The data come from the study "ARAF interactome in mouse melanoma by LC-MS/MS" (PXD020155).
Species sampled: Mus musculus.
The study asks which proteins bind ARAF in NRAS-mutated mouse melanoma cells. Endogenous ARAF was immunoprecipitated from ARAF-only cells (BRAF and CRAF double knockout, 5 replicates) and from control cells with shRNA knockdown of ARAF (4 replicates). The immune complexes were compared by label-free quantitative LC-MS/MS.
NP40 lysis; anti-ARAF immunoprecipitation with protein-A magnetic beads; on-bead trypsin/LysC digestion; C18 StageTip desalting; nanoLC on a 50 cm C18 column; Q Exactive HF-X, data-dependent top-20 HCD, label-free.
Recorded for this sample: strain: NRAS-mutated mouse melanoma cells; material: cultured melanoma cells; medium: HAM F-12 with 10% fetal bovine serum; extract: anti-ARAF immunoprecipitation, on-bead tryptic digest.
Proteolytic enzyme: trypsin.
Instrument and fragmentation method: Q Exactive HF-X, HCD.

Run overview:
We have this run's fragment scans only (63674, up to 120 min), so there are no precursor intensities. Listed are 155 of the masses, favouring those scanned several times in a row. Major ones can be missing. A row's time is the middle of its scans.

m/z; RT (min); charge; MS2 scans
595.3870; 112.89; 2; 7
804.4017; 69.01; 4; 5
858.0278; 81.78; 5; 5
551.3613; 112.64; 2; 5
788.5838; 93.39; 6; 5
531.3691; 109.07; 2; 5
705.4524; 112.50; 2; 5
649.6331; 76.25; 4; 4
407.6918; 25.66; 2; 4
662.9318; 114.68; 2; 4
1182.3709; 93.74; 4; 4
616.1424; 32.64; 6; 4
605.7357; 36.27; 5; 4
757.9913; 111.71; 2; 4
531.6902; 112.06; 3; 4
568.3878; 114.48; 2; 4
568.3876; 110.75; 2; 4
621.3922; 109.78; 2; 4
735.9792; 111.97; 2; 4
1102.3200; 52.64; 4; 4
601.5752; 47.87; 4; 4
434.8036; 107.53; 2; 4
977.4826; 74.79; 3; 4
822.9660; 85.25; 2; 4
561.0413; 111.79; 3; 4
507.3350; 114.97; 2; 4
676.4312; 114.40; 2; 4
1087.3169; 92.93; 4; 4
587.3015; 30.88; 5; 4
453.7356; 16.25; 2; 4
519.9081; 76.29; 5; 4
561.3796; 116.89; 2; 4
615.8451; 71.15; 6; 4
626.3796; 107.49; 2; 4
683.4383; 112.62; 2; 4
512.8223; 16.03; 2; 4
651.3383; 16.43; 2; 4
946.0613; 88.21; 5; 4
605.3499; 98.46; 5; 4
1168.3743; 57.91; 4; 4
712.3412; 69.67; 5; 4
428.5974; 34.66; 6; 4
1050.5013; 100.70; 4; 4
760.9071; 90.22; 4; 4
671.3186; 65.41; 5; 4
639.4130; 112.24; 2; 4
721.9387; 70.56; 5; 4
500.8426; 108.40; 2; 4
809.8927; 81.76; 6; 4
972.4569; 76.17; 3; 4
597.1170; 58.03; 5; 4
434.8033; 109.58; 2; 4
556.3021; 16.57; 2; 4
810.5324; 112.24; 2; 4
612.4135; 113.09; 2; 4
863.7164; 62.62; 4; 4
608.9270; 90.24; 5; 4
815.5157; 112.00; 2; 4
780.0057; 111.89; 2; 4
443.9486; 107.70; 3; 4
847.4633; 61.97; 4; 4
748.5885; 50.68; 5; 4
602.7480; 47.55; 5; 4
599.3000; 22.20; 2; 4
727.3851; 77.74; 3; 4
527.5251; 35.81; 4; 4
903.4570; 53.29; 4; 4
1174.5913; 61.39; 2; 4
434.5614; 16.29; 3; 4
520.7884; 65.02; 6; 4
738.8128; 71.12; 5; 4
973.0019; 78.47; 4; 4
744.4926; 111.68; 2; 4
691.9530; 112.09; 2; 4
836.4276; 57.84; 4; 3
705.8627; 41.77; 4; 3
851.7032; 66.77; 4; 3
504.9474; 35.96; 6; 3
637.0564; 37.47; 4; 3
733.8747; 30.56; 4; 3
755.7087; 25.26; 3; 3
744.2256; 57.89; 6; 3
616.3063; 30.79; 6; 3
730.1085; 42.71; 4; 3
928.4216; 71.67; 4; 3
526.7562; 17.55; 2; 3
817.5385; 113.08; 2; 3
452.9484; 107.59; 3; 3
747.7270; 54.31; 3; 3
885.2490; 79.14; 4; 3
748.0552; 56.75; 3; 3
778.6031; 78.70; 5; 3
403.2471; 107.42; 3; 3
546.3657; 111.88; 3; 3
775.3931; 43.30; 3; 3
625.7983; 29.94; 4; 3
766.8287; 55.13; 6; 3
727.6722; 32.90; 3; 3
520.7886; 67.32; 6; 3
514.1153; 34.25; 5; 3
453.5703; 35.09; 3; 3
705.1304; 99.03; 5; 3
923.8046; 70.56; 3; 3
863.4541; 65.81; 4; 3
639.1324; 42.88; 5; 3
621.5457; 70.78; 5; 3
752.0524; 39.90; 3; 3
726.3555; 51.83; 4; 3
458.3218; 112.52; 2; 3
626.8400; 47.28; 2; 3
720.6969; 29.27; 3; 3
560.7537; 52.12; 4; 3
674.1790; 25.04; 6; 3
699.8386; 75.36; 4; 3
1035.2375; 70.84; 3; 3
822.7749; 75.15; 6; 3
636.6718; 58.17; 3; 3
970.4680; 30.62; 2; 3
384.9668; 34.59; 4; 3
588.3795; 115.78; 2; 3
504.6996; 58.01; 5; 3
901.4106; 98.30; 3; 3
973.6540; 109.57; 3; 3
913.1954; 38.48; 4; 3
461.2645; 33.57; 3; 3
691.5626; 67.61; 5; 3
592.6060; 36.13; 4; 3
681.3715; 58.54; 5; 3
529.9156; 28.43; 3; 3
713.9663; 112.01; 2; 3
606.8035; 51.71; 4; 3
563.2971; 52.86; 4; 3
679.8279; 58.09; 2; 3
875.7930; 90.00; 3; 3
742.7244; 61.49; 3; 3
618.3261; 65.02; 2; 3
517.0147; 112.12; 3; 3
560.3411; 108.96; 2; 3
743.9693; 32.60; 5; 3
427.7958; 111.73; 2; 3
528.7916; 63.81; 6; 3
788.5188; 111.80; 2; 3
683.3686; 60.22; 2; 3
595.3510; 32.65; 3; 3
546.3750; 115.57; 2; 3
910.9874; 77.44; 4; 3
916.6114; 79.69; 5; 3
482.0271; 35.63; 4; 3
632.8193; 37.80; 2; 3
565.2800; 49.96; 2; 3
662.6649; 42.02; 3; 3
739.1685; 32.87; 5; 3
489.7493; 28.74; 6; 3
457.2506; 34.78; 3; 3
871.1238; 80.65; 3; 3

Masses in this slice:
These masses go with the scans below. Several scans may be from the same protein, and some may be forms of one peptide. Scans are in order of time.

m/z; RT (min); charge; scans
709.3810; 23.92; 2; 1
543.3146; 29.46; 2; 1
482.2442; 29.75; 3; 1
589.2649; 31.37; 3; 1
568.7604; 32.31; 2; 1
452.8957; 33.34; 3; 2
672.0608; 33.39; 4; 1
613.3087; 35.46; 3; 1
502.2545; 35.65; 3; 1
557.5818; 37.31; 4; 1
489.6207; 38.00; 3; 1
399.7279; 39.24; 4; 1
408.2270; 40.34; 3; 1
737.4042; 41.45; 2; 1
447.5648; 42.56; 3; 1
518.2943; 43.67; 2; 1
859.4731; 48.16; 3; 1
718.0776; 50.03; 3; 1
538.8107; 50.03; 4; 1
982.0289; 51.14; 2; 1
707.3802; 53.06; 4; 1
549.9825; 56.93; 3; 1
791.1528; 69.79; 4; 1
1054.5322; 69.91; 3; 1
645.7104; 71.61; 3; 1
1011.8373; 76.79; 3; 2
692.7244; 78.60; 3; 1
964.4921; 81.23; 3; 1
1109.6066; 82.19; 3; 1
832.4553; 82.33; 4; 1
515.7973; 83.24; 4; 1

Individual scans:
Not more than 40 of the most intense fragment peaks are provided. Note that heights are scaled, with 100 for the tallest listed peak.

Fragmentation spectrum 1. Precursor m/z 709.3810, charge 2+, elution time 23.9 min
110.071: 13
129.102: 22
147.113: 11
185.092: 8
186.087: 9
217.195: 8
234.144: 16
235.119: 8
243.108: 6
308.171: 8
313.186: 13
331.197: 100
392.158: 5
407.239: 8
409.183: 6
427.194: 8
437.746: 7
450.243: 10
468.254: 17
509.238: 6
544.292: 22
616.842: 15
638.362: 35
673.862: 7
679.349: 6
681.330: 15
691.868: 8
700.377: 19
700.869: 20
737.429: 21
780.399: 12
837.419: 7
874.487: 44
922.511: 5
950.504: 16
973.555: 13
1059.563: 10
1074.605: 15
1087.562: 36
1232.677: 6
Interpreted peaks: y1 = 147.11 | y2 = 234.14 | y3 = 331.20 | y4 = 468.25 | y6 = 638.36 | y7 = 737.43 | y8 = 874.49 | y8^2 = 437.75 | y9 = 973.56 | y10 = 1074.61 | y12 = 1232.68 | y12^2 = 616.84 | y13^2 = 673.86 | b2 = 186.09 | b3 = 243.11 | b7 = 681.33 | b8 = 780.40 | b9 = 837.42 | b10 = 950.50 | b11 = 1087.56 | y1-H2O = 129.10 | y3-H2O = 313.19 | y4-H2O = 450.24 | b5-H2O = 427.19 | a10 = 922.51 | a11 = 1059.56 | parent-H2O^2 = 700.38 | parent-NH3^2 = 700.87 | internal PS = 185.09 | internal HP = 235.12 | internal GIH = 308.17 | internal HVGI = 407.24 | imm H = 110.07
Likeliest peptide: ANGTTVHVGIHPSK, very strong

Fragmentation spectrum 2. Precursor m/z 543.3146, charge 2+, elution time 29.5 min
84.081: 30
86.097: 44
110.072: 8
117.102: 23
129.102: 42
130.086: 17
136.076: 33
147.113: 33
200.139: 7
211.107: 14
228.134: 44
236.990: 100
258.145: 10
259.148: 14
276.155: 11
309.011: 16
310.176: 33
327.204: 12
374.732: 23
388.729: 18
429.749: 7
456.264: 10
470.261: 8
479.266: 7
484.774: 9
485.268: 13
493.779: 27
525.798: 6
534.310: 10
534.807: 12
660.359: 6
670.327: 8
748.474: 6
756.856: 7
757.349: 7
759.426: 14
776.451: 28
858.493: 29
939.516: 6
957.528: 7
Interpreted peaks: y1 = 147.11 | y2 = 310.18 | y5 = 660.36 | y6 = 759.43 | y7 = 858.49 | y7^2 = 429.75 | y8^2 = 493.78 | b2 = 228.13 | b3 = 327.20 | b7 = 776.45 | b7^2 = 388.73 | b8 = 939.52 | b8^2 = 470.26 | y1-H2O = 129.10 | y1-NH3 = 130.09 | y8-NH3^2 = 485.27 | b2-NH3 = 211.11 | a2 = 200.14 | parent-H2O^2 = 534.31 | imm K-NH3 = 84.08 | imm H = 110.07 | imm Y = 136.08 | parent-H2O^2 isotope = 534.81
Likeliest peptide: VQVVRGHYK, very strong

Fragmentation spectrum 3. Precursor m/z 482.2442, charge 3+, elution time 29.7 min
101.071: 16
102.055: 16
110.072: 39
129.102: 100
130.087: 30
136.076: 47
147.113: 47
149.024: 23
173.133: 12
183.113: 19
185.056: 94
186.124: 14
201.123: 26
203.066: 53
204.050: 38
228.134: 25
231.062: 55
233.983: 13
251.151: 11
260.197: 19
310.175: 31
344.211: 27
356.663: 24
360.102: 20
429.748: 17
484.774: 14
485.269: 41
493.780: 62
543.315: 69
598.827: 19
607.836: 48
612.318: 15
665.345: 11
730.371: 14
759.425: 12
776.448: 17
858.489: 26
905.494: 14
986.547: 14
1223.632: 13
Compared with scan 2, this peptide measures about 359.10 Da heavier. Recurring here: that scan's y1, y2, y6, y7, y7^2 and y8^2.
Interpreted peaks: y1 = 147.11 | y2 = 310.18 | y6 = 759.43 | y7 = 858.49 | y7^2 = 429.75 | y8 = 986.55 | y8^2 = 493.78 | y9^2 = 543.32 | y10^2 = 607.84 | y11^2 = 665.35 | b2 = 231.06 | b3 = 360.10 | y1-H2O = 129.10 | y1-NH3 = 130.09 | y8-NH3^2 = 485.27 | y10-H2O^2 = 598.83 | a2 = 203.07 | internal VQ = 228.13 | imm Q = 101.07 | imm E = 102.06 | imm H = 110.07 | imm Y = 136.08
Likeliest peptide: DDEVQVVRGHYK, very strong

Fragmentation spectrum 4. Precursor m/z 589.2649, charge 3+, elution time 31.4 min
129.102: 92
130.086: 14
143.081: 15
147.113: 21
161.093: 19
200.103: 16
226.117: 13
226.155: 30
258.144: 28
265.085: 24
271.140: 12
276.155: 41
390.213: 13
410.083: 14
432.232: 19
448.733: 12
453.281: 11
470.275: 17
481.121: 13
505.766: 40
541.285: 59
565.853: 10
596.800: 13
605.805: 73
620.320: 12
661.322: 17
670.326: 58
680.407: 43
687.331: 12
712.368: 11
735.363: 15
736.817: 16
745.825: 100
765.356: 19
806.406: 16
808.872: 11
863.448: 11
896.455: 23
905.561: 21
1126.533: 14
Interpreted peaks: y1 = 147.11 | y2 = 276.16 | b2 = 258.14 | b12^2 = 745.83 | y1-H2O = 129.10 | y1-NH3 = 130.09 | b12-H2O^2 = 736.82
Likeliest peptide: KEKEQDEEEMVDEK, weak

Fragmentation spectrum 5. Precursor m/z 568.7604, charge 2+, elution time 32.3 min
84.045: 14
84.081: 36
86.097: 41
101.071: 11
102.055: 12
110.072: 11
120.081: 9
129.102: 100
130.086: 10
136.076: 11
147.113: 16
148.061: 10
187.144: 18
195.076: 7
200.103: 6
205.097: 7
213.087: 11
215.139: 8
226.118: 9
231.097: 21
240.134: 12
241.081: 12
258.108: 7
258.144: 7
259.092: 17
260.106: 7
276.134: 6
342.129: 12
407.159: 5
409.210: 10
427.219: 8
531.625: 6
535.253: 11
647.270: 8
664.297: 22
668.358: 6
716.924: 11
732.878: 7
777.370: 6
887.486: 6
Interpreted peaks: y1 = 148.06 | y3 = 407.16 | y4 = 535.25 | y5 = 664.30 | b2 = 259.09 | y2-H2O = 258.11 | y5-NH3 = 647.27 | b2-H2O = 241.08 | b3-H2O = 342.13 | a1 = 102.06 | a2 = 231.10 | imm E-H2O = 84.05 | imm K-NH3 = 84.08 | imm L/I = 86.10 | imm Q = 101.07
Likeliest peptide: EETIEKMQE, very strong

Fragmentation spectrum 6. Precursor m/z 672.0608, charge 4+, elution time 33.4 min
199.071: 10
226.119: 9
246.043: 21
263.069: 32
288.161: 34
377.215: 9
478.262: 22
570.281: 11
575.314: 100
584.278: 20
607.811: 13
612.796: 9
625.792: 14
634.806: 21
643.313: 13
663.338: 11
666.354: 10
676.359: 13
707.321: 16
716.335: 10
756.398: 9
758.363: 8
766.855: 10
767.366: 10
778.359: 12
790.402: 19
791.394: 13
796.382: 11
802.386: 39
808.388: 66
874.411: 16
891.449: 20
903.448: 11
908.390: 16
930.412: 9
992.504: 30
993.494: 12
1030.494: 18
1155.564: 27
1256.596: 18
Interpreted peaks: y3 = 377.22 | y4 = 478.26 | y5 = 575.31 | y5^2 = 288.16 | y6 = 676.36 | y7 = 790.40 | y8 = 891.45 | y9 = 992.50 | y10 = 1155.56 | y11 = 1256.60 | y21^3 = 808.39 | b2 = 263.07 | b2-CH4SO = 199.07 | internal QP = 226.12
Likeliest peptide: DM(ox)PTGRQPETYHTYTTNTPTTTR, strong

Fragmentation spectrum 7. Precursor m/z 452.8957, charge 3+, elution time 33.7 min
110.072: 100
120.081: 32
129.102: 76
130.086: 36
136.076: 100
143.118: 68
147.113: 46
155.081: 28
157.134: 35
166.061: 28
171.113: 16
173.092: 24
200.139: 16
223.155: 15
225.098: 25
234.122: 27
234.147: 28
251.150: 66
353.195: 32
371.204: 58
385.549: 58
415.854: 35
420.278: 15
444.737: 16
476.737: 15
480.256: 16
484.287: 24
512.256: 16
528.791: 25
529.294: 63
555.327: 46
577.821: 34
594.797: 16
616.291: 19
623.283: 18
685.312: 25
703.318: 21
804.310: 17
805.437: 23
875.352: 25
Interpreted peaks: y1 = 147.11 | y2 = 234.15 | y7 = 805.44 | y8^2 = 476.74 | y9^2 = 512.26 | b2 = 171.11 | y1-H2O = 129.10 | y1-NH3 = 130.09 | y8-CH4SO^2 = 444.74 | y9-CH4SO^2 = 480.26 | a2 = 143.12 | imm F = 120.08 | imm Y = 136.08
Likeliest peptide: GIYAM(ox)GFNRPSK, very strong

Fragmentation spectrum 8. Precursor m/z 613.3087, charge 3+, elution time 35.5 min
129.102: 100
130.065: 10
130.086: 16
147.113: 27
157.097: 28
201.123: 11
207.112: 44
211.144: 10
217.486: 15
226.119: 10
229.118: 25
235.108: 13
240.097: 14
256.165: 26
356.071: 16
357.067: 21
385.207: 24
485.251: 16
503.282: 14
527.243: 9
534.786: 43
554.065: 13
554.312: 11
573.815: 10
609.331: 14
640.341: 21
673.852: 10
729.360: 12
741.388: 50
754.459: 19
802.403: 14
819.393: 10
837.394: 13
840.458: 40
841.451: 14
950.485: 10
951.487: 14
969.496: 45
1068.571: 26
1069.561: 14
Interpreted peaks: y6 = 754.46 | y10^2 = 573.82 | y11^2 = 609.33 | y12^2 = 673.85 | y14^2 = 802.40 | b2 = 235.11 | y13-NH3^2 = 729.36 | a2 = 207.11
Likeliest peptide: SFEQEASASFPEKKPR, strong
Looks chimeric with: GVVEVTHDLQK, charge 2, m/z 612.83; its peaks: y1 = 147.11 | b2 = 157.10 | b3 = 256.17 | b4 = 385.21 | y4 = 503.28 | y5 = 640.34 | y6 = 741.39 | y7 = 840.46 | b9 = 950.49 | y8 = 969.50

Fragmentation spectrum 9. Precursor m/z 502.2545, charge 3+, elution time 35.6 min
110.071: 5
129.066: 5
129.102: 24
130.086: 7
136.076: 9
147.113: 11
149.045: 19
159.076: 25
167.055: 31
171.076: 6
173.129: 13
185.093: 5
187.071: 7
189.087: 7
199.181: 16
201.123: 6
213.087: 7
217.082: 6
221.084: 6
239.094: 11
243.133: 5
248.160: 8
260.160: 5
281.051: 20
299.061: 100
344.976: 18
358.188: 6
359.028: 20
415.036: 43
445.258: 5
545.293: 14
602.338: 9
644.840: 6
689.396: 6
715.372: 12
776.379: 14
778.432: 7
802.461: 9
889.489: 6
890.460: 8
Interpreted peaks: y1 = 147.11 | y2 = 248.16 | y7 = 778.43 | y10^2 = 545.29 | b2 = 187.07 | y1-H2O = 129.10 | y1-NH3 = 130.09 | a2 = 159.08
Likeliest peptide: DASAAPDVSLSKDTK, strong

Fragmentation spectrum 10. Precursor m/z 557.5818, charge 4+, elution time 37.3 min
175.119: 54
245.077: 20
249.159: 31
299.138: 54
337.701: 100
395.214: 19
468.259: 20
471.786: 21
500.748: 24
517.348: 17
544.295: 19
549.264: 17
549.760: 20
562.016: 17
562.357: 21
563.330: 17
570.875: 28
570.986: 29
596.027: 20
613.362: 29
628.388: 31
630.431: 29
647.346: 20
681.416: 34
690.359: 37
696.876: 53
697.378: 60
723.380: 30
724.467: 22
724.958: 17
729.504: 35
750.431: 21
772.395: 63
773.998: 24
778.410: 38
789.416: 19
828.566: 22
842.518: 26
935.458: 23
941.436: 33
Interpreted peaks: y4 = 517.35 | y5 = 630.43 | y6 = 729.50 | y7 = 828.57 | y10^2 = 570.88 | y13^2 = 724.47 | y14^2 = 774.00 | y15^2 = 842.52 | y15^3 = 562.02 | y19^3 = 681.42 | b11^2 = 544.30 | b17^3 = 570.99 | y10-NH3^2 = 562.36
Likeliest peptide: ANGTTVHVGIHPSKVVITRLK, strong

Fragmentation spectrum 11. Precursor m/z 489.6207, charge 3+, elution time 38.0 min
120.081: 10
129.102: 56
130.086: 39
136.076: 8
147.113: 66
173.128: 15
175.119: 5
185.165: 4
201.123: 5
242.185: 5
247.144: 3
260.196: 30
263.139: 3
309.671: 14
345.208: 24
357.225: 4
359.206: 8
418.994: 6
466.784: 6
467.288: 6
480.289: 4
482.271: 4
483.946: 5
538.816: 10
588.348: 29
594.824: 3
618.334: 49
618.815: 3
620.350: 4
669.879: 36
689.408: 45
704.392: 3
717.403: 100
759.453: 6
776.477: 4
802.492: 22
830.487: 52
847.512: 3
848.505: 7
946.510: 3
Interpreted peaks: y1 = 175.12 | y7^2 = 482.27 | y8^2 = 538.82 | y9^2 = 588.35 | y10^2 = 669.88 | y7-NH3 = 946.51 | parent-NH3^3 = 483.95 | imm Y = 136.08
Likeliest peptide: KYVIYIERVQR, strong

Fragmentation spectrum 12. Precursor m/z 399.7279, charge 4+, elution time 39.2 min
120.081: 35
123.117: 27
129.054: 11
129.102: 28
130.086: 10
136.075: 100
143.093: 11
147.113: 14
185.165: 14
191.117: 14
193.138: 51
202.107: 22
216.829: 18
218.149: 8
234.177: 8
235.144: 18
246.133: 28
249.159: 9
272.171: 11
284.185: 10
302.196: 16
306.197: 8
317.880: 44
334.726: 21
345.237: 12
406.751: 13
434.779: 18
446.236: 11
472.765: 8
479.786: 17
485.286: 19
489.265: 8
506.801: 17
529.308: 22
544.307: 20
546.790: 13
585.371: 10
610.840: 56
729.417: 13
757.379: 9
Interpreted peaks: y1 = 147.11 | y7^2 = 472.77 | y8^2 = 529.31 | y9^2 = 610.84 | y1-H2O = 129.10 | y1-NH3 = 130.09 | a2 = 235.14 | imm Y = 136.08
Likeliest peptide: YVIYIERVQREK, strong

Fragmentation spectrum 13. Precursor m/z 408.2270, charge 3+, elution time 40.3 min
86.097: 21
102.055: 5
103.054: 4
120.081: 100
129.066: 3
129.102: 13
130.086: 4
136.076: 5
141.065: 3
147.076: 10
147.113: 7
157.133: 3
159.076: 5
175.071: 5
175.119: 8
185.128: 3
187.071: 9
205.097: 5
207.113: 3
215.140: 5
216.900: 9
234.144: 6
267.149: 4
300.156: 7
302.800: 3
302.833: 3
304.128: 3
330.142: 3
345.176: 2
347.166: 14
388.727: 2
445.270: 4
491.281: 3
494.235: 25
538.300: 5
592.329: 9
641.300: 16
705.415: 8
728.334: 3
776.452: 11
Interpreted peaks: y1 = 147.11 | y2 = 234.14 | y4 = 491.28 | y5 = 592.33 | y6 = 705.42 | y7 = 776.45 | y7^2 = 388.73 | y8^2 = 445.27 | y10^2 = 538.30 | b2 = 205.10 | y1-H2O = 129.10 | y1-NH3 = 130.09 | y3-H2O = 345.18 | internal LA-CO = 157.13 | internal GE-CO = 159.08 | internal LA = 185.13 | internal GE = 187.07 | internal LT = 215.14 | internal GEL = 300.16 | imm L/I = 86.10 | imm E = 102.06 | imm F = 120.08
Likeliest peptide: FGELALTKESK, very strong

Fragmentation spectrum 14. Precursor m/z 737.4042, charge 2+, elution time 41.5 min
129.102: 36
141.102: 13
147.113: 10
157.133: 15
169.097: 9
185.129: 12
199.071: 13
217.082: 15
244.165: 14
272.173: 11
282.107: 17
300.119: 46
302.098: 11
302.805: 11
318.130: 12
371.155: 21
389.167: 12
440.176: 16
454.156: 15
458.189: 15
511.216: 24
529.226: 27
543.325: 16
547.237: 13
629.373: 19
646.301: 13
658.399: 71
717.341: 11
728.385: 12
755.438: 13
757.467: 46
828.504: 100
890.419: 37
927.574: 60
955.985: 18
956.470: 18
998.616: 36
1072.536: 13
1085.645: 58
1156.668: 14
Interpreted peaks: y1 = 147.11 | y6 = 658.40 | y7 = 757.47 | y8 = 828.50 | y9 = 927.57 | y10 = 998.62 | y11 = 1085.65 | y11^2 = 543.33 | y13^2 = 629.37 | b2 = 217.08 | b3 = 318.13 | b4 = 389.17 | b6 = 547.24 | b7 = 646.30 | b8 = 717.34 | y1-H2O = 129.10 | b2-H2O = 199.07 | b3-H2O = 300.12 | b4-H2O = 371.16 | b5-H2O = 458.19 | b6-H2O = 529.23
Likeliest peptide: DTTASAVAVGLRQGK, very strong

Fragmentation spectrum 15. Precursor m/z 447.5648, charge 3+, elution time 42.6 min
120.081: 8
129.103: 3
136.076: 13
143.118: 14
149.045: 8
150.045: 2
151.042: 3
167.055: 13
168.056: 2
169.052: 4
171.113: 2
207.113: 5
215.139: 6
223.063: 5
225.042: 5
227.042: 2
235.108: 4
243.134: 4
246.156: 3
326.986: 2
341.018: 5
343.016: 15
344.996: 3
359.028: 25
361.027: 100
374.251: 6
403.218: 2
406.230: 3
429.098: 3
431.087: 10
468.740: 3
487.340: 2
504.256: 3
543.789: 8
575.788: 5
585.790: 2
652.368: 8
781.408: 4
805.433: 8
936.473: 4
Relative to scan 7, this peptide measures about 15.99 Da lighter. Shared peaks include scan 7's b2 and y7. Shifted by that mass, divided by the ion's charge: scan 7's y8^2 to 468.74, y9^2 to 504.26.
Interpreted peaks: y7 = 805.43 | y7^2 = 403.22 | y8 = 936.47 | y8^2 = 468.74 | y9^2 = 504.26 | y10^2 = 585.79 | b2 = 171.11 | y1-H2O = 129.10 | a2 = 143.12 | imm F = 120.08 | imm Y = 136.08
Likeliest peptide: GIYAMGFNRPSK, strong

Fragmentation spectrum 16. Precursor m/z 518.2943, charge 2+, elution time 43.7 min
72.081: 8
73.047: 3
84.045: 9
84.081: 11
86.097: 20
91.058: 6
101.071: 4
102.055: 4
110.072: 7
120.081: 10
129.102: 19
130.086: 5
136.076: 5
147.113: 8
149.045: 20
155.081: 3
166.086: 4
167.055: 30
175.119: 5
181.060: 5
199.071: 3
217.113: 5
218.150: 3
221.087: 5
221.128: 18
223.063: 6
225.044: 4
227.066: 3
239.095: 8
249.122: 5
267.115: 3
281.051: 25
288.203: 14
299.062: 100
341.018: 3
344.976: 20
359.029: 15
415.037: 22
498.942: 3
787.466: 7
Interpreted peaks: y1 = 147.11 | y6 = 787.47 | b2 = 249.12 | y1-H2O = 129.10 | y1-NH3 = 130.09 | a2 = 221.13 | imm E-H2O = 84.05 | imm K-NH3 = 84.08 | imm L/I = 86.10 | imm E = 102.06 | imm F = 120.08
Likeliest peptide: TFEELRLK, strong

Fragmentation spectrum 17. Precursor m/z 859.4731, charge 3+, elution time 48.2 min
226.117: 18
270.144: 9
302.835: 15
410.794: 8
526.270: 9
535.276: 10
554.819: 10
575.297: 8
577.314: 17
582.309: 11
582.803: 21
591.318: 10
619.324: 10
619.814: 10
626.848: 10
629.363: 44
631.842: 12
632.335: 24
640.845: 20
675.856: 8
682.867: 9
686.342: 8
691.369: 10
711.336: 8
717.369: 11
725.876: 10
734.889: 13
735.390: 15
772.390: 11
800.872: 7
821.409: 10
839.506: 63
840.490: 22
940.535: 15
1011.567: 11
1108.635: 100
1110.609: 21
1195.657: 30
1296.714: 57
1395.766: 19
Interpreted peaks: y7 = 629.36 | y9 = 839.51 | y10 = 940.54 | y11 = 1011.57 | y12 = 1108.64 | y12^2 = 554.82 | y13 = 1195.66 | y14 = 1296.71 | y15 = 1395.77 | b6 = 772.39 | b10^2 = 591.32 | b11^2 = 640.85 | b12^2 = 691.37 | b13^2 = 734.89 | b9-NH3^2 = 526.27 | b10-H2O^2 = 582.31 | b10-NH3^2 = 582.80 | b11-H2O^2 = 631.84 | b11-NH3^2 = 632.34 | b12-NH3^2 = 682.87 | b13-H2O^2 = 725.88 | internal PQ = 226.12 | internal PAT = 270.14 | b13^2 isotope = 735.39
Likeliest peptide: QTEREKPQALVTSPATPLPAGSGIK, strong

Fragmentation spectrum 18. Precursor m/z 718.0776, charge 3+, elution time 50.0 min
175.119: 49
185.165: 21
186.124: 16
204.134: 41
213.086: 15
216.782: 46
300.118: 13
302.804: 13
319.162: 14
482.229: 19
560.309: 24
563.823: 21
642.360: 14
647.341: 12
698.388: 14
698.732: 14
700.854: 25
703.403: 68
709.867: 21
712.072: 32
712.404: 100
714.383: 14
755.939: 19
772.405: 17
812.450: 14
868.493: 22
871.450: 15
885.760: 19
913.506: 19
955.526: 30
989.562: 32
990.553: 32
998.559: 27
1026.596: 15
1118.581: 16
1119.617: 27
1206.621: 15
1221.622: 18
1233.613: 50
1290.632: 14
Interpreted peaks: y1 = 175.12 | y6 = 642.36 | y8 = 812.45 | y9 = 913.51 | y10 = 1026.60 | y19^2 = 998.56 | b7 = 772.41 | b8 = 871.45 | b10^2 = 563.82 | b14^2 = 755.94 | b17^2 = 868.49 | b19^2 = 989.56 | parent-H2O^3 = 712.07 | parent-NH3^3 = 712.40
Likeliest peptide: RTTNTPTVVRITVAPGALER, strong

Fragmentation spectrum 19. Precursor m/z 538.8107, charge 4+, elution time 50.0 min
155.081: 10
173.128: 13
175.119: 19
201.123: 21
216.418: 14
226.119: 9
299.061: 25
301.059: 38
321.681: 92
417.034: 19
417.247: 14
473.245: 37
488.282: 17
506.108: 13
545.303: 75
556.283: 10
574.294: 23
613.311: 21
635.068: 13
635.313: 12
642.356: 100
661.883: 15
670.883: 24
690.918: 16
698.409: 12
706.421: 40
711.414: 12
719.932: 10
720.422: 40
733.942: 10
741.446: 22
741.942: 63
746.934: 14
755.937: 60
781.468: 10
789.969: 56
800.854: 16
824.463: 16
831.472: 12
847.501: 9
The same neutral mass as scan 18, at another charge and at about the same time. Shared peaks include scan 18's b14^2, y1 and y6.
Interpreted peaks: y1 = 175.12 | y3 = 417.25 | y4 = 488.28 | y5 = 545.30 | y6 = 642.36 | y6^2 = 321.68 | y13^2 = 690.92 | y14^2 = 741.45 | y15^2 = 789.97 | b4 = 473.25 | b5 = 574.29 | b12^2 = 670.88 | b13^2 = 720.42 | b14^2 = 755.94 | b5-H2O = 556.28 | b12-H2O^2 = 661.88 | b13-H2O^2 = 711.41 | b14-H2O^2 = 746.93 | b16-NH3^2 = 824.46 | internal PG = 155.08 | internal TV-CO = 173.13 | internal TV = 201.12 | internal APG = 226.12
Likeliest peptide: RTTNTPTVVRITVAPGALER, very strong

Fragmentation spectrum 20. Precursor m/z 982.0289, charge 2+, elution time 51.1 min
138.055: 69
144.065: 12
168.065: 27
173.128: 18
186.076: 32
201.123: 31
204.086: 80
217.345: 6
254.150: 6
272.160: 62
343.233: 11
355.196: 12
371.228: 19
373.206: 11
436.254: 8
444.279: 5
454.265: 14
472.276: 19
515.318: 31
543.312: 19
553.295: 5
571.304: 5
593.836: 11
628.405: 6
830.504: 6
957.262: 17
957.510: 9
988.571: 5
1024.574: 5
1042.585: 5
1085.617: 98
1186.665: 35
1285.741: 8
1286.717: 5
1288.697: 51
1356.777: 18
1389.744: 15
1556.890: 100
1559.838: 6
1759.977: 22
Interpreted peaks: y5 = 515.32 | y6 = 628.41 | y8 = 830.50 | y10 = 988.57 | y11 = 1085.62 | y11^2 = 543.31 | y12 = 1186.67 | y12^2 = 593.84 | y13 = 1285.74 | y14 = 1356.78 | b2 = 201.12 | b3 = 272.16 | b4 = 371.23 | b5 = 472.28 | b11 = 1042.59 | b3-H2O = 254.15 | b5-H2O = 454.27 | b11-H2O = 1024.57 | a2 = 173.13 | a4 = 343.23 | a5 = 444.28 | oxonium HexNAc fragment = 138.06 | oxonium HexNAc fragment = 144.07 | oxonium HexNAc-2H2O = 168.07 | oxonium HexNAc-H2O = 186.08 | oxonium HexNAc = 204.09 | Y0 = 1556.89 | Y1 = 1759.98 | internal VTPG = 355.20 | internal PGTTTL = 571.30
Likeliest peptide: TVAVTPGTTTLPATVK and O-linked sugar of composition HexNAc2 (+406.159 Da), position not fixed by the fragments, strong

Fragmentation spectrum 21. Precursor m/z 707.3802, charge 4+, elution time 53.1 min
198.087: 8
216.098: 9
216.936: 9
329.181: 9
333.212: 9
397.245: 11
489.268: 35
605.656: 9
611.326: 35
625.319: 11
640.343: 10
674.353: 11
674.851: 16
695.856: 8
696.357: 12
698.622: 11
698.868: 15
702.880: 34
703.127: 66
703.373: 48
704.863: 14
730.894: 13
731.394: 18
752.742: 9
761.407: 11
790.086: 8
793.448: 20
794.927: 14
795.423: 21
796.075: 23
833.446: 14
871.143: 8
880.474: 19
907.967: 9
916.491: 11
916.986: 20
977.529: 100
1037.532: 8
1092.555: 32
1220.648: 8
Interpreted peaks: y3 = 333.21 | y7 = 793.45 | y8 = 880.47 | y9 = 977.53 | y9^2 = 489.27 | y10 = 1092.56 | y11 = 1220.65 | y12^2 = 674.85 | y13^2 = 731.39 | y20^3 = 752.74 | y22^3 = 833.45 | y23^3 = 871.14 | b2 = 216.10 | b3 = 329.18 | b2-H2O = 198.09 | b11-NH3^2 = 625.32 | b12-H2O^2 = 674.35 | b13-H2O^2 = 730.89 | b14-H2O^2 = 794.93 | b14-NH3^2 = 795.42 | b16-H2O^2 = 916.49 | b16-NH3^2 = 916.99 | parent-H2O^4 = 702.88 | parent-NH3^4 = 703.13 | parent-NH3^4 isotope = 703.37
Likeliest peptide: QSLIESSHRVEVLQKDPSSPLYSVK, strong

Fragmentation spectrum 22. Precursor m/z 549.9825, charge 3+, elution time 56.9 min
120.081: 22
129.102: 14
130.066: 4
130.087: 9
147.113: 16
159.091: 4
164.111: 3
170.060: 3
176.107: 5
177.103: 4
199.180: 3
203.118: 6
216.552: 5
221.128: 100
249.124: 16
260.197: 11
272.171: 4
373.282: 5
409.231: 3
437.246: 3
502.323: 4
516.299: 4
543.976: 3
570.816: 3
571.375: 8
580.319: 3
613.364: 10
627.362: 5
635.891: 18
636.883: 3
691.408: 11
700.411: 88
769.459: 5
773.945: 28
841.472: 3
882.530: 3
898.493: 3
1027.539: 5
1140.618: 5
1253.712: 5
Interpreted peaks: y1 = 147.11 | y2 = 260.20 | y3 = 373.28 | y4 = 502.32 | y9^2 = 571.38 | y10^2 = 635.89 | y11^2 = 700.41 | y12^2 = 773.95 | y12^3 = 516.30 | b2 = 249.12 | y1-H2O = 129.10 | y1-NH3 = 130.09 | y11-H2O^2 = 691.41 | a2 = 221.13 | parent-H2O^3 = 543.98 | imm F = 120.08
Likeliest peptide: TFEELRLKEELLK, very strong

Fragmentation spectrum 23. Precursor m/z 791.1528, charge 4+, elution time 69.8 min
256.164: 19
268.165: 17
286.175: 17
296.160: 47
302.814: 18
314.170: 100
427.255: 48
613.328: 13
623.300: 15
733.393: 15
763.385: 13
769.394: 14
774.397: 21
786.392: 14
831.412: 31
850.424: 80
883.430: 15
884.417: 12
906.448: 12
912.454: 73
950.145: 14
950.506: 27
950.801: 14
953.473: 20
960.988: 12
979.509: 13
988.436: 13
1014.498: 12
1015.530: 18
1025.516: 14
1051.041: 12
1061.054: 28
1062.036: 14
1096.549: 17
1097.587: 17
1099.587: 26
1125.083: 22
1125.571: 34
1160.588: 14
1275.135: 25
Interpreted peaks: y17^2 = 1025.52 | y18^2 = 1061.05 | y19^2 = 1096.55 | y20^2 = 1125.08 | y21^2 = 1160.59 | y23^3 = 831.41 | y24^2 = 1275.14 | y24^3 = 850.42 | y25^3 = 912.45 | y26^3 = 950.15 | b3 = 314.17 | b4 = 427.26 | b5 = 613.33 | b3-H2O = 296.16 | a3 = 286.18
Likeliest peptide: (ac)-ASLLWGGDAGAAESERLNSHFSNLVHPRK, strong

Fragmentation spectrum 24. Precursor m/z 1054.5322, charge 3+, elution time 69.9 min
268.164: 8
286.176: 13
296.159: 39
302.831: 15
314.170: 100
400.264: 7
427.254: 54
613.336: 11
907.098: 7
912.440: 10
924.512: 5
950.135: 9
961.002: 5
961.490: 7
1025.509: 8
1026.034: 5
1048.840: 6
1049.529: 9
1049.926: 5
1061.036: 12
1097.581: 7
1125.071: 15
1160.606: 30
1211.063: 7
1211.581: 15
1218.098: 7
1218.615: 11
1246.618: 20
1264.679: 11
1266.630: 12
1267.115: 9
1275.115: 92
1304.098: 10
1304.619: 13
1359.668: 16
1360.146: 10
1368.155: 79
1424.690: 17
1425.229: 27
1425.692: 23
Same neutral mass as scan 23, in a different charge state and at about the same time. The peaks in common include that scan's b4, b5, y17^2, y18^2, y20^2, y21^2, y24^2 and y26^3.
Interpreted peaks: y3 = 400.26 | y16^2 = 961.00 | y17^2 = 1025.51 | y18^2 = 1061.04 | y20^2 = 1125.07 | y21^2 = 1160.61 | y22^2 = 1218.10 | y23^2 = 1246.62 | y24^2 = 1275.12 | y25^2 = 1368.16 | y26^2 = 1424.69 | y26^3 = 950.14 | b3 = 314.17 | b4 = 427.25 | b5 = 613.34 | y24-NH3^2 = 1266.63 | y25-NH3^2 = 1359.67 | b3-H2O = 296.16 | b18-NH3^2 = 912.44 | b25-H2O^2 = 1304.10 | b25-NH3^2 = 1304.62 | a3 = 286.18 | parent-NH3^3 = 1048.84
Likeliest peptide: (ac)-ASLLWGGDAGAAESERLNSHFSNLVHPRK, strong

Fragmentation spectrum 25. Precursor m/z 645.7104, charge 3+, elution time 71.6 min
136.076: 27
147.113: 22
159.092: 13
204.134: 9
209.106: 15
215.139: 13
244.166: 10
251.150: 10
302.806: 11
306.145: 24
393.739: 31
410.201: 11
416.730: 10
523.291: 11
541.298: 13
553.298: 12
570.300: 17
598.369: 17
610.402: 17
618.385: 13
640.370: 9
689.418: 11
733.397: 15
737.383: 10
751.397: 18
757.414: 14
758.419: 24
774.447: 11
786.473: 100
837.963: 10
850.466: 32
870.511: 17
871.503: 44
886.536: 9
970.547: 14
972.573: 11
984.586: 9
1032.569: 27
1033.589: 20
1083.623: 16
Interpreted peaks: y1 = 147.11 | y6 = 618.39 | y7 = 689.42 | y8 = 786.47 | y8^2 = 393.74 | y10 = 972.57 | b6 = 553.30 | b8 = 751.40 | b9 = 850.47 | b11-H2O = 1032.57 | internal TI = 215.14 | internal PAGTTI = 541.30
Likeliest peptide: IPPSSAPTVLSVPAGTTIVK, strong

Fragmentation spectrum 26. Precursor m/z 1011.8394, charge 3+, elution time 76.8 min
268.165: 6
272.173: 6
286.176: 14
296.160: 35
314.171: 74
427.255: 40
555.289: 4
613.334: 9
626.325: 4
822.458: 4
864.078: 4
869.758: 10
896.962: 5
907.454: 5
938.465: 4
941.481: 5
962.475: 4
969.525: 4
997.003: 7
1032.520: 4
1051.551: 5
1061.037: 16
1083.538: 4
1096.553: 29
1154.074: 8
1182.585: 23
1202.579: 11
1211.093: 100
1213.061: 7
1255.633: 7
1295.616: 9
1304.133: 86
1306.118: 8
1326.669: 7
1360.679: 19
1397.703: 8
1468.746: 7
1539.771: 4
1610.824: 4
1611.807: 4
Compared with scan 24, this peptide measures about 128.08 Da lighter. Shared peaks include scan 24's b3, b4 and b5. Moved by the same mass, divided by the ion's charge: scan 24's y16^2 to 896.96 (y15^2 here), y18^2 to 997.00 (y17^2 here), y20^2 to 1061.04 (y19^2 here), y21^2 to 1096.55 (y20^2 here), y22^2 to 1154.07 (y21^2 here).
Interpreted peaks: y2 = 272.17 | y7 = 822.46 | y8 = 969.53 | y15^2 = 896.96 | y17^2 = 997.00 | y18^2 = 1032.52 | y19^2 = 1061.04 | y20^2 = 1096.55 | y21^2 = 1154.07 | y22^2 = 1182.59 | y23^2 = 1211.09 | y24^2 = 1304.13 | y25^2 = 1360.68 | y25^3 = 907.45 | b3 = 314.17 | b4 = 427.26 | b5 = 613.33 | y23-NH3^2 = 1202.58 | y24-NH3^2 = 1295.62 | b3-H2O = 296.16 | a3 = 286.18
Likeliest peptide: (ac)-ASLLWGGDAGAAESERLNSHFSNLVHPR, strong

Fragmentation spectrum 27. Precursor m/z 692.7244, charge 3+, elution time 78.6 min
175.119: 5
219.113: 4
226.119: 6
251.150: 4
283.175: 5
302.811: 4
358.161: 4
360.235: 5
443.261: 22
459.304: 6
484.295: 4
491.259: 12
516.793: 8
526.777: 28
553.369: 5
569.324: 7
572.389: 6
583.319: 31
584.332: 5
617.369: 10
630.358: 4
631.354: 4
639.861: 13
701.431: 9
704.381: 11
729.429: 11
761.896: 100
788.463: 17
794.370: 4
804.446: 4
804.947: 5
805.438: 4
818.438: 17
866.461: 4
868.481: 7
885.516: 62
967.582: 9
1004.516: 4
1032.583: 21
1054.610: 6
Interpreted peaks: y5 = 617.37 | b6 = 631.35 | b9 = 1004.52 | y5-CH4SO = 553.37
Likeliest peptide: KGLAFNMIEVDKLPLLM(ox)K, weak

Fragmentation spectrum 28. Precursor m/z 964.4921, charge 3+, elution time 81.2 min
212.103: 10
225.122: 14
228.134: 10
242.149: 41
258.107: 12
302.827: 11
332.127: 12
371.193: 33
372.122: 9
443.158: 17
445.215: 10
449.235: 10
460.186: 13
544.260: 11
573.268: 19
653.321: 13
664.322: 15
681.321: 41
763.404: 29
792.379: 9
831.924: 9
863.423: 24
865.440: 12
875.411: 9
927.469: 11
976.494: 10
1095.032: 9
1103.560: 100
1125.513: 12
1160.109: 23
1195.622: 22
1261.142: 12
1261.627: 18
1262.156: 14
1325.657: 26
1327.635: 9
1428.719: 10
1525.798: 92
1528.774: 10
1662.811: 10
Interpreted peaks: y5 = 449.24 | y5^2 = 225.12 | y7 = 664.32 | y8 = 792.38 | y9 = 863.42 | y10 = 976.49 | y14 = 1428.72 | y15 = 1525.80 | y15^2 = 763.40 | y16^2 = 831.92 | y21^2 = 1103.56 | y22^2 = 1160.11 | y23^2 = 1195.62 | y24^2 = 1261.14 | y25^2 = 1325.66 | b2 = 242.15 | b3 = 371.19 | b5 = 573.27 | y21-NH3^2 = 1095.03 | internal NL = 228.13 | internal QE = 258.11 | internal EMA = 332.13 | internal EMAL = 445.22 | internal QEMA = 460.19 | internal PMMLA = 544.26 | internal PMMLAH = 681.32
Likeliest peptide: IQEMALPMMLAHPPQNLIAQSQSGTGK, very strong

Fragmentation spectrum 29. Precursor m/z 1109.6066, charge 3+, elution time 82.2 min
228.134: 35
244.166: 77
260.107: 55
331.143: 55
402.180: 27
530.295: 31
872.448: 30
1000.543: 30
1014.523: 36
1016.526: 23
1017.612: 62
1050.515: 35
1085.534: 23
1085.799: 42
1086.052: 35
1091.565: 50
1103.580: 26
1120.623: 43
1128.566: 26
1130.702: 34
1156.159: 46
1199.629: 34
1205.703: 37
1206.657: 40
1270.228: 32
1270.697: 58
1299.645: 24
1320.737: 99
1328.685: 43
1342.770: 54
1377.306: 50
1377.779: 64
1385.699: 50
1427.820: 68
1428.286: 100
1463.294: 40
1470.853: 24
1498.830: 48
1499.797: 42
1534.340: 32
Interpreted peaks: y10 = 1017.61 | y11 = 1130.70 | y13 = 1342.77 | y14 = 1470.85 | y22^2 = 1120.62 | y23^2 = 1156.16 | y24^2 = 1205.70 | y25^2 = 1270.23 | y26^2 = 1320.74 | y28^2 = 1427.82 | y29^2 = 1463.29 | y30^2 = 1498.83 | y31^2 = 1534.34 | b2 = 260.11 | b3 = 331.14 | b4 = 402.18 | b10 = 1016.53
Likeliest peptide: MQAAATLTEVANGIESLGVKPDLPPPPSKAPVK, strong

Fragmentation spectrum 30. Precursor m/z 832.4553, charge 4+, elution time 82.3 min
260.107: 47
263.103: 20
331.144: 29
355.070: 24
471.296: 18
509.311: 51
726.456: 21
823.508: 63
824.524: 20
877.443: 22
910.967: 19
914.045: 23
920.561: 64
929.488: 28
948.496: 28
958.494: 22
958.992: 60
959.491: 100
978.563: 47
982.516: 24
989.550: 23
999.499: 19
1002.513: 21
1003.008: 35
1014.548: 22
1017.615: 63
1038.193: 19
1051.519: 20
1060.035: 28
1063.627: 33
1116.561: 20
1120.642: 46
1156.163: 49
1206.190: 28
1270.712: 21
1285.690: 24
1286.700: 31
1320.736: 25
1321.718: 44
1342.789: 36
Same neutral mass as scan 29, at another charge and at about the same time. Recurring here: that scan's b2, b3, y10, y13, y22^2, y23^2 and y26^2.
Interpreted peaks: y7 = 726.46 | y8 = 823.51 | y9 = 920.56 | y10 = 1017.62 | y10^2 = 509.31 | y13 = 1342.79 | y18^2 = 914.05 | y19^2 = 978.56 | y21^2 = 1063.63 | y22^2 = 1120.64 | y23^2 = 1156.16 | y26^2 = 1320.74 | b2 = 260.11 | b3 = 331.14 | b10-NH3 = 999.50
Likeliest peptide: MQAAATLTEVANGIESLGVKPDLPPPPSKAPVK, strong

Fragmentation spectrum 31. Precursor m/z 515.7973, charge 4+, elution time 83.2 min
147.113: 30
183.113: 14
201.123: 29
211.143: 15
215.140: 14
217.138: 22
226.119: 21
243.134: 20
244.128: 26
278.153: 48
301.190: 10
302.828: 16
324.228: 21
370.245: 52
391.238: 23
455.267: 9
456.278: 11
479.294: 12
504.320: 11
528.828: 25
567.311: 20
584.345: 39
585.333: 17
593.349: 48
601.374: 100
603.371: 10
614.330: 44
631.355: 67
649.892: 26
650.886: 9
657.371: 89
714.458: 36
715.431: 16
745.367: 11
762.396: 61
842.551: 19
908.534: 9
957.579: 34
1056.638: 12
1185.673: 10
Interpreted peaks: y1 = 147.11 | y2 = 278.15 | y3 = 391.24 | y4 = 504.32 | y5 = 601.37 | y5^2 = 301.19 | y6 = 714.46 | y7 = 842.55 | y8 = 957.58 | y8^2 = 479.29 | y9 = 1056.64 | y9^2 = 528.83 | y10^2 = 593.35 | y11^2 = 649.89 | b4 = 370.25 | b6 = 631.36 | b7 = 762.40 | y5-NH3 = 584.35 | b6-NH3 = 614.33 | b7-NH3 = 745.37 | internal LP = 211.14 | internal IE-CO = 215.14 | internal IE = 243.13 | internal DK = 244.13 | internal LPL = 324.23 | internal PLLM = 455.27 | internal VDKL = 456.28
Likeliest peptide: KGLAFNMIEVDKLPLLMK, very strong

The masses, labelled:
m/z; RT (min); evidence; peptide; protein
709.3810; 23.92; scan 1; ANGTTVHVGIHPSK; Rpl26
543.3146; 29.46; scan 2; VQVVRGHYK; Rpl26
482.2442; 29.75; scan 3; DDEVQVVRGHYK; Rpl26
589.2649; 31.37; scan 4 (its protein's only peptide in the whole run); KEKEQDEEEMVDEK (uncertain); Proca1, if the peptide is right (rests on one peptide)
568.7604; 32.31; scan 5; EETIEKMQE; Rpl26
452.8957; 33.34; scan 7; GIYAM(ox)GFNRPSK; Ddx25
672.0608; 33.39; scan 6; DM(ox)PTGRQPETYHTYTTNTPTTTR; Hcfc1
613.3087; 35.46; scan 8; SFEQEASASFPEKKPR; Asxl1
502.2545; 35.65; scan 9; DASAAPDVSLSKDTK; Asxl1
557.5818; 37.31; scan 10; ANGTTVHVGIHPSKVVITRLK; Rpl26
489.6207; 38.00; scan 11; KYVIYIERVQR; Rpl26
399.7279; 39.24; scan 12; YVIYIERVQREK; Rpl26
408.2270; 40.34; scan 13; FGELALTKESK; Hadha
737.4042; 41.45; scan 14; DTTASAVAVGLRQGK; Hadha
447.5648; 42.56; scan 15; GIYAMGFNRPSK; Ddx25
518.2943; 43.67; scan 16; TFEELRLK; Ddx25
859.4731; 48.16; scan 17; QTEREKPQALVTSPATPLPAGSGIK; Cfdp1
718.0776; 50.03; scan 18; RTTNTPTVVRITVAPGALER; Hcfc1
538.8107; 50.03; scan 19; RTTNTPTVVRITVAPGALER; Hcfc1
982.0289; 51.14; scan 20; TVAVTPGTTTLPATVK with O-linked sugar of composition HexNAc2 (+406.159 Da) (unlocalised); Hcfc1
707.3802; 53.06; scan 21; QSLIESSHRVEVLQKDPSSPLYSVK; Ddx25
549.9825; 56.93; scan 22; TFEELRLKEELLK; Ddx25
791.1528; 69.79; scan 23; (ac)-ASLLWGGDAGAAESERLNSHFSNLVHPRK; Ddx25
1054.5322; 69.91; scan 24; (ac)-ASLLWGGDAGAAESERLNSHFSNLVHPRK; Ddx25
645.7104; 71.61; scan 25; IPPSSAPTVLSVPAGTTIVK; Hcfc1
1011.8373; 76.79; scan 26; (ac)-ASLLWGGDAGAAESERLNSHFSNLVHPR; Ddx25
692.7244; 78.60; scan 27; KGLAFNMIEVDKLPLLM(ox)K (uncertain); Ddx25, if the peptide is right
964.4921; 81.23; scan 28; IQEMALPMMLAHPPQNLIAQSQSGTGK; Ddx25
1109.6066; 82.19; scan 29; MQAAATLTEVANGIESLGVKPDLPPPPSKAPVK; Hcfc1
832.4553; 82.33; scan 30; MQAAATLTEVANGIESLGVKPDLPPPPSKAPVK; Hcfc1
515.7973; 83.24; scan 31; KGLAFNMIEVDKLPLLMK; Ddx25

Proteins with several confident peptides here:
- Scans 1, 2, 3, 5, 10, 11 and 12: 7 peptides of Large ribosomal subunit protein uL24 (Rpl26, P61255). These scans cover residues 52-63, 77-110 and 137-145 of its 145 residues.
- Scans 6, 18, 19, 20, 25, 29 and 30: 5 peptides of Host cell factor 1 (Hcfc1, Q61191). These scans cover residues 559-594, 1137-1156, 1226-1248 and 1785-1817 of its 2045 residues.
- Scans 7, 15, 16, 21, 22, 23, 24, 26, 28 and 31: 8 peptides of ATP-dependent RNA helicase DDX25 (Ddx25, Q9QY15). These scans cover residues 2-30, 74-150 and 442-459 of its 484 residues. Scan 27 may belong here too.
- Scans 8 and 9: 2 peptides of Polycomb group protein ASXL1 (Asxl1, P59598). These scans cover residues 438-452 and 523-538 of its 1514 residues.
- Scans 13 and 14: 2 peptides of Trifunctional enzyme subunit alpha, mitochondrial (Hadha, Q8BMS1). These scans cover residues 327-337 and 520-534 of its 763 residues.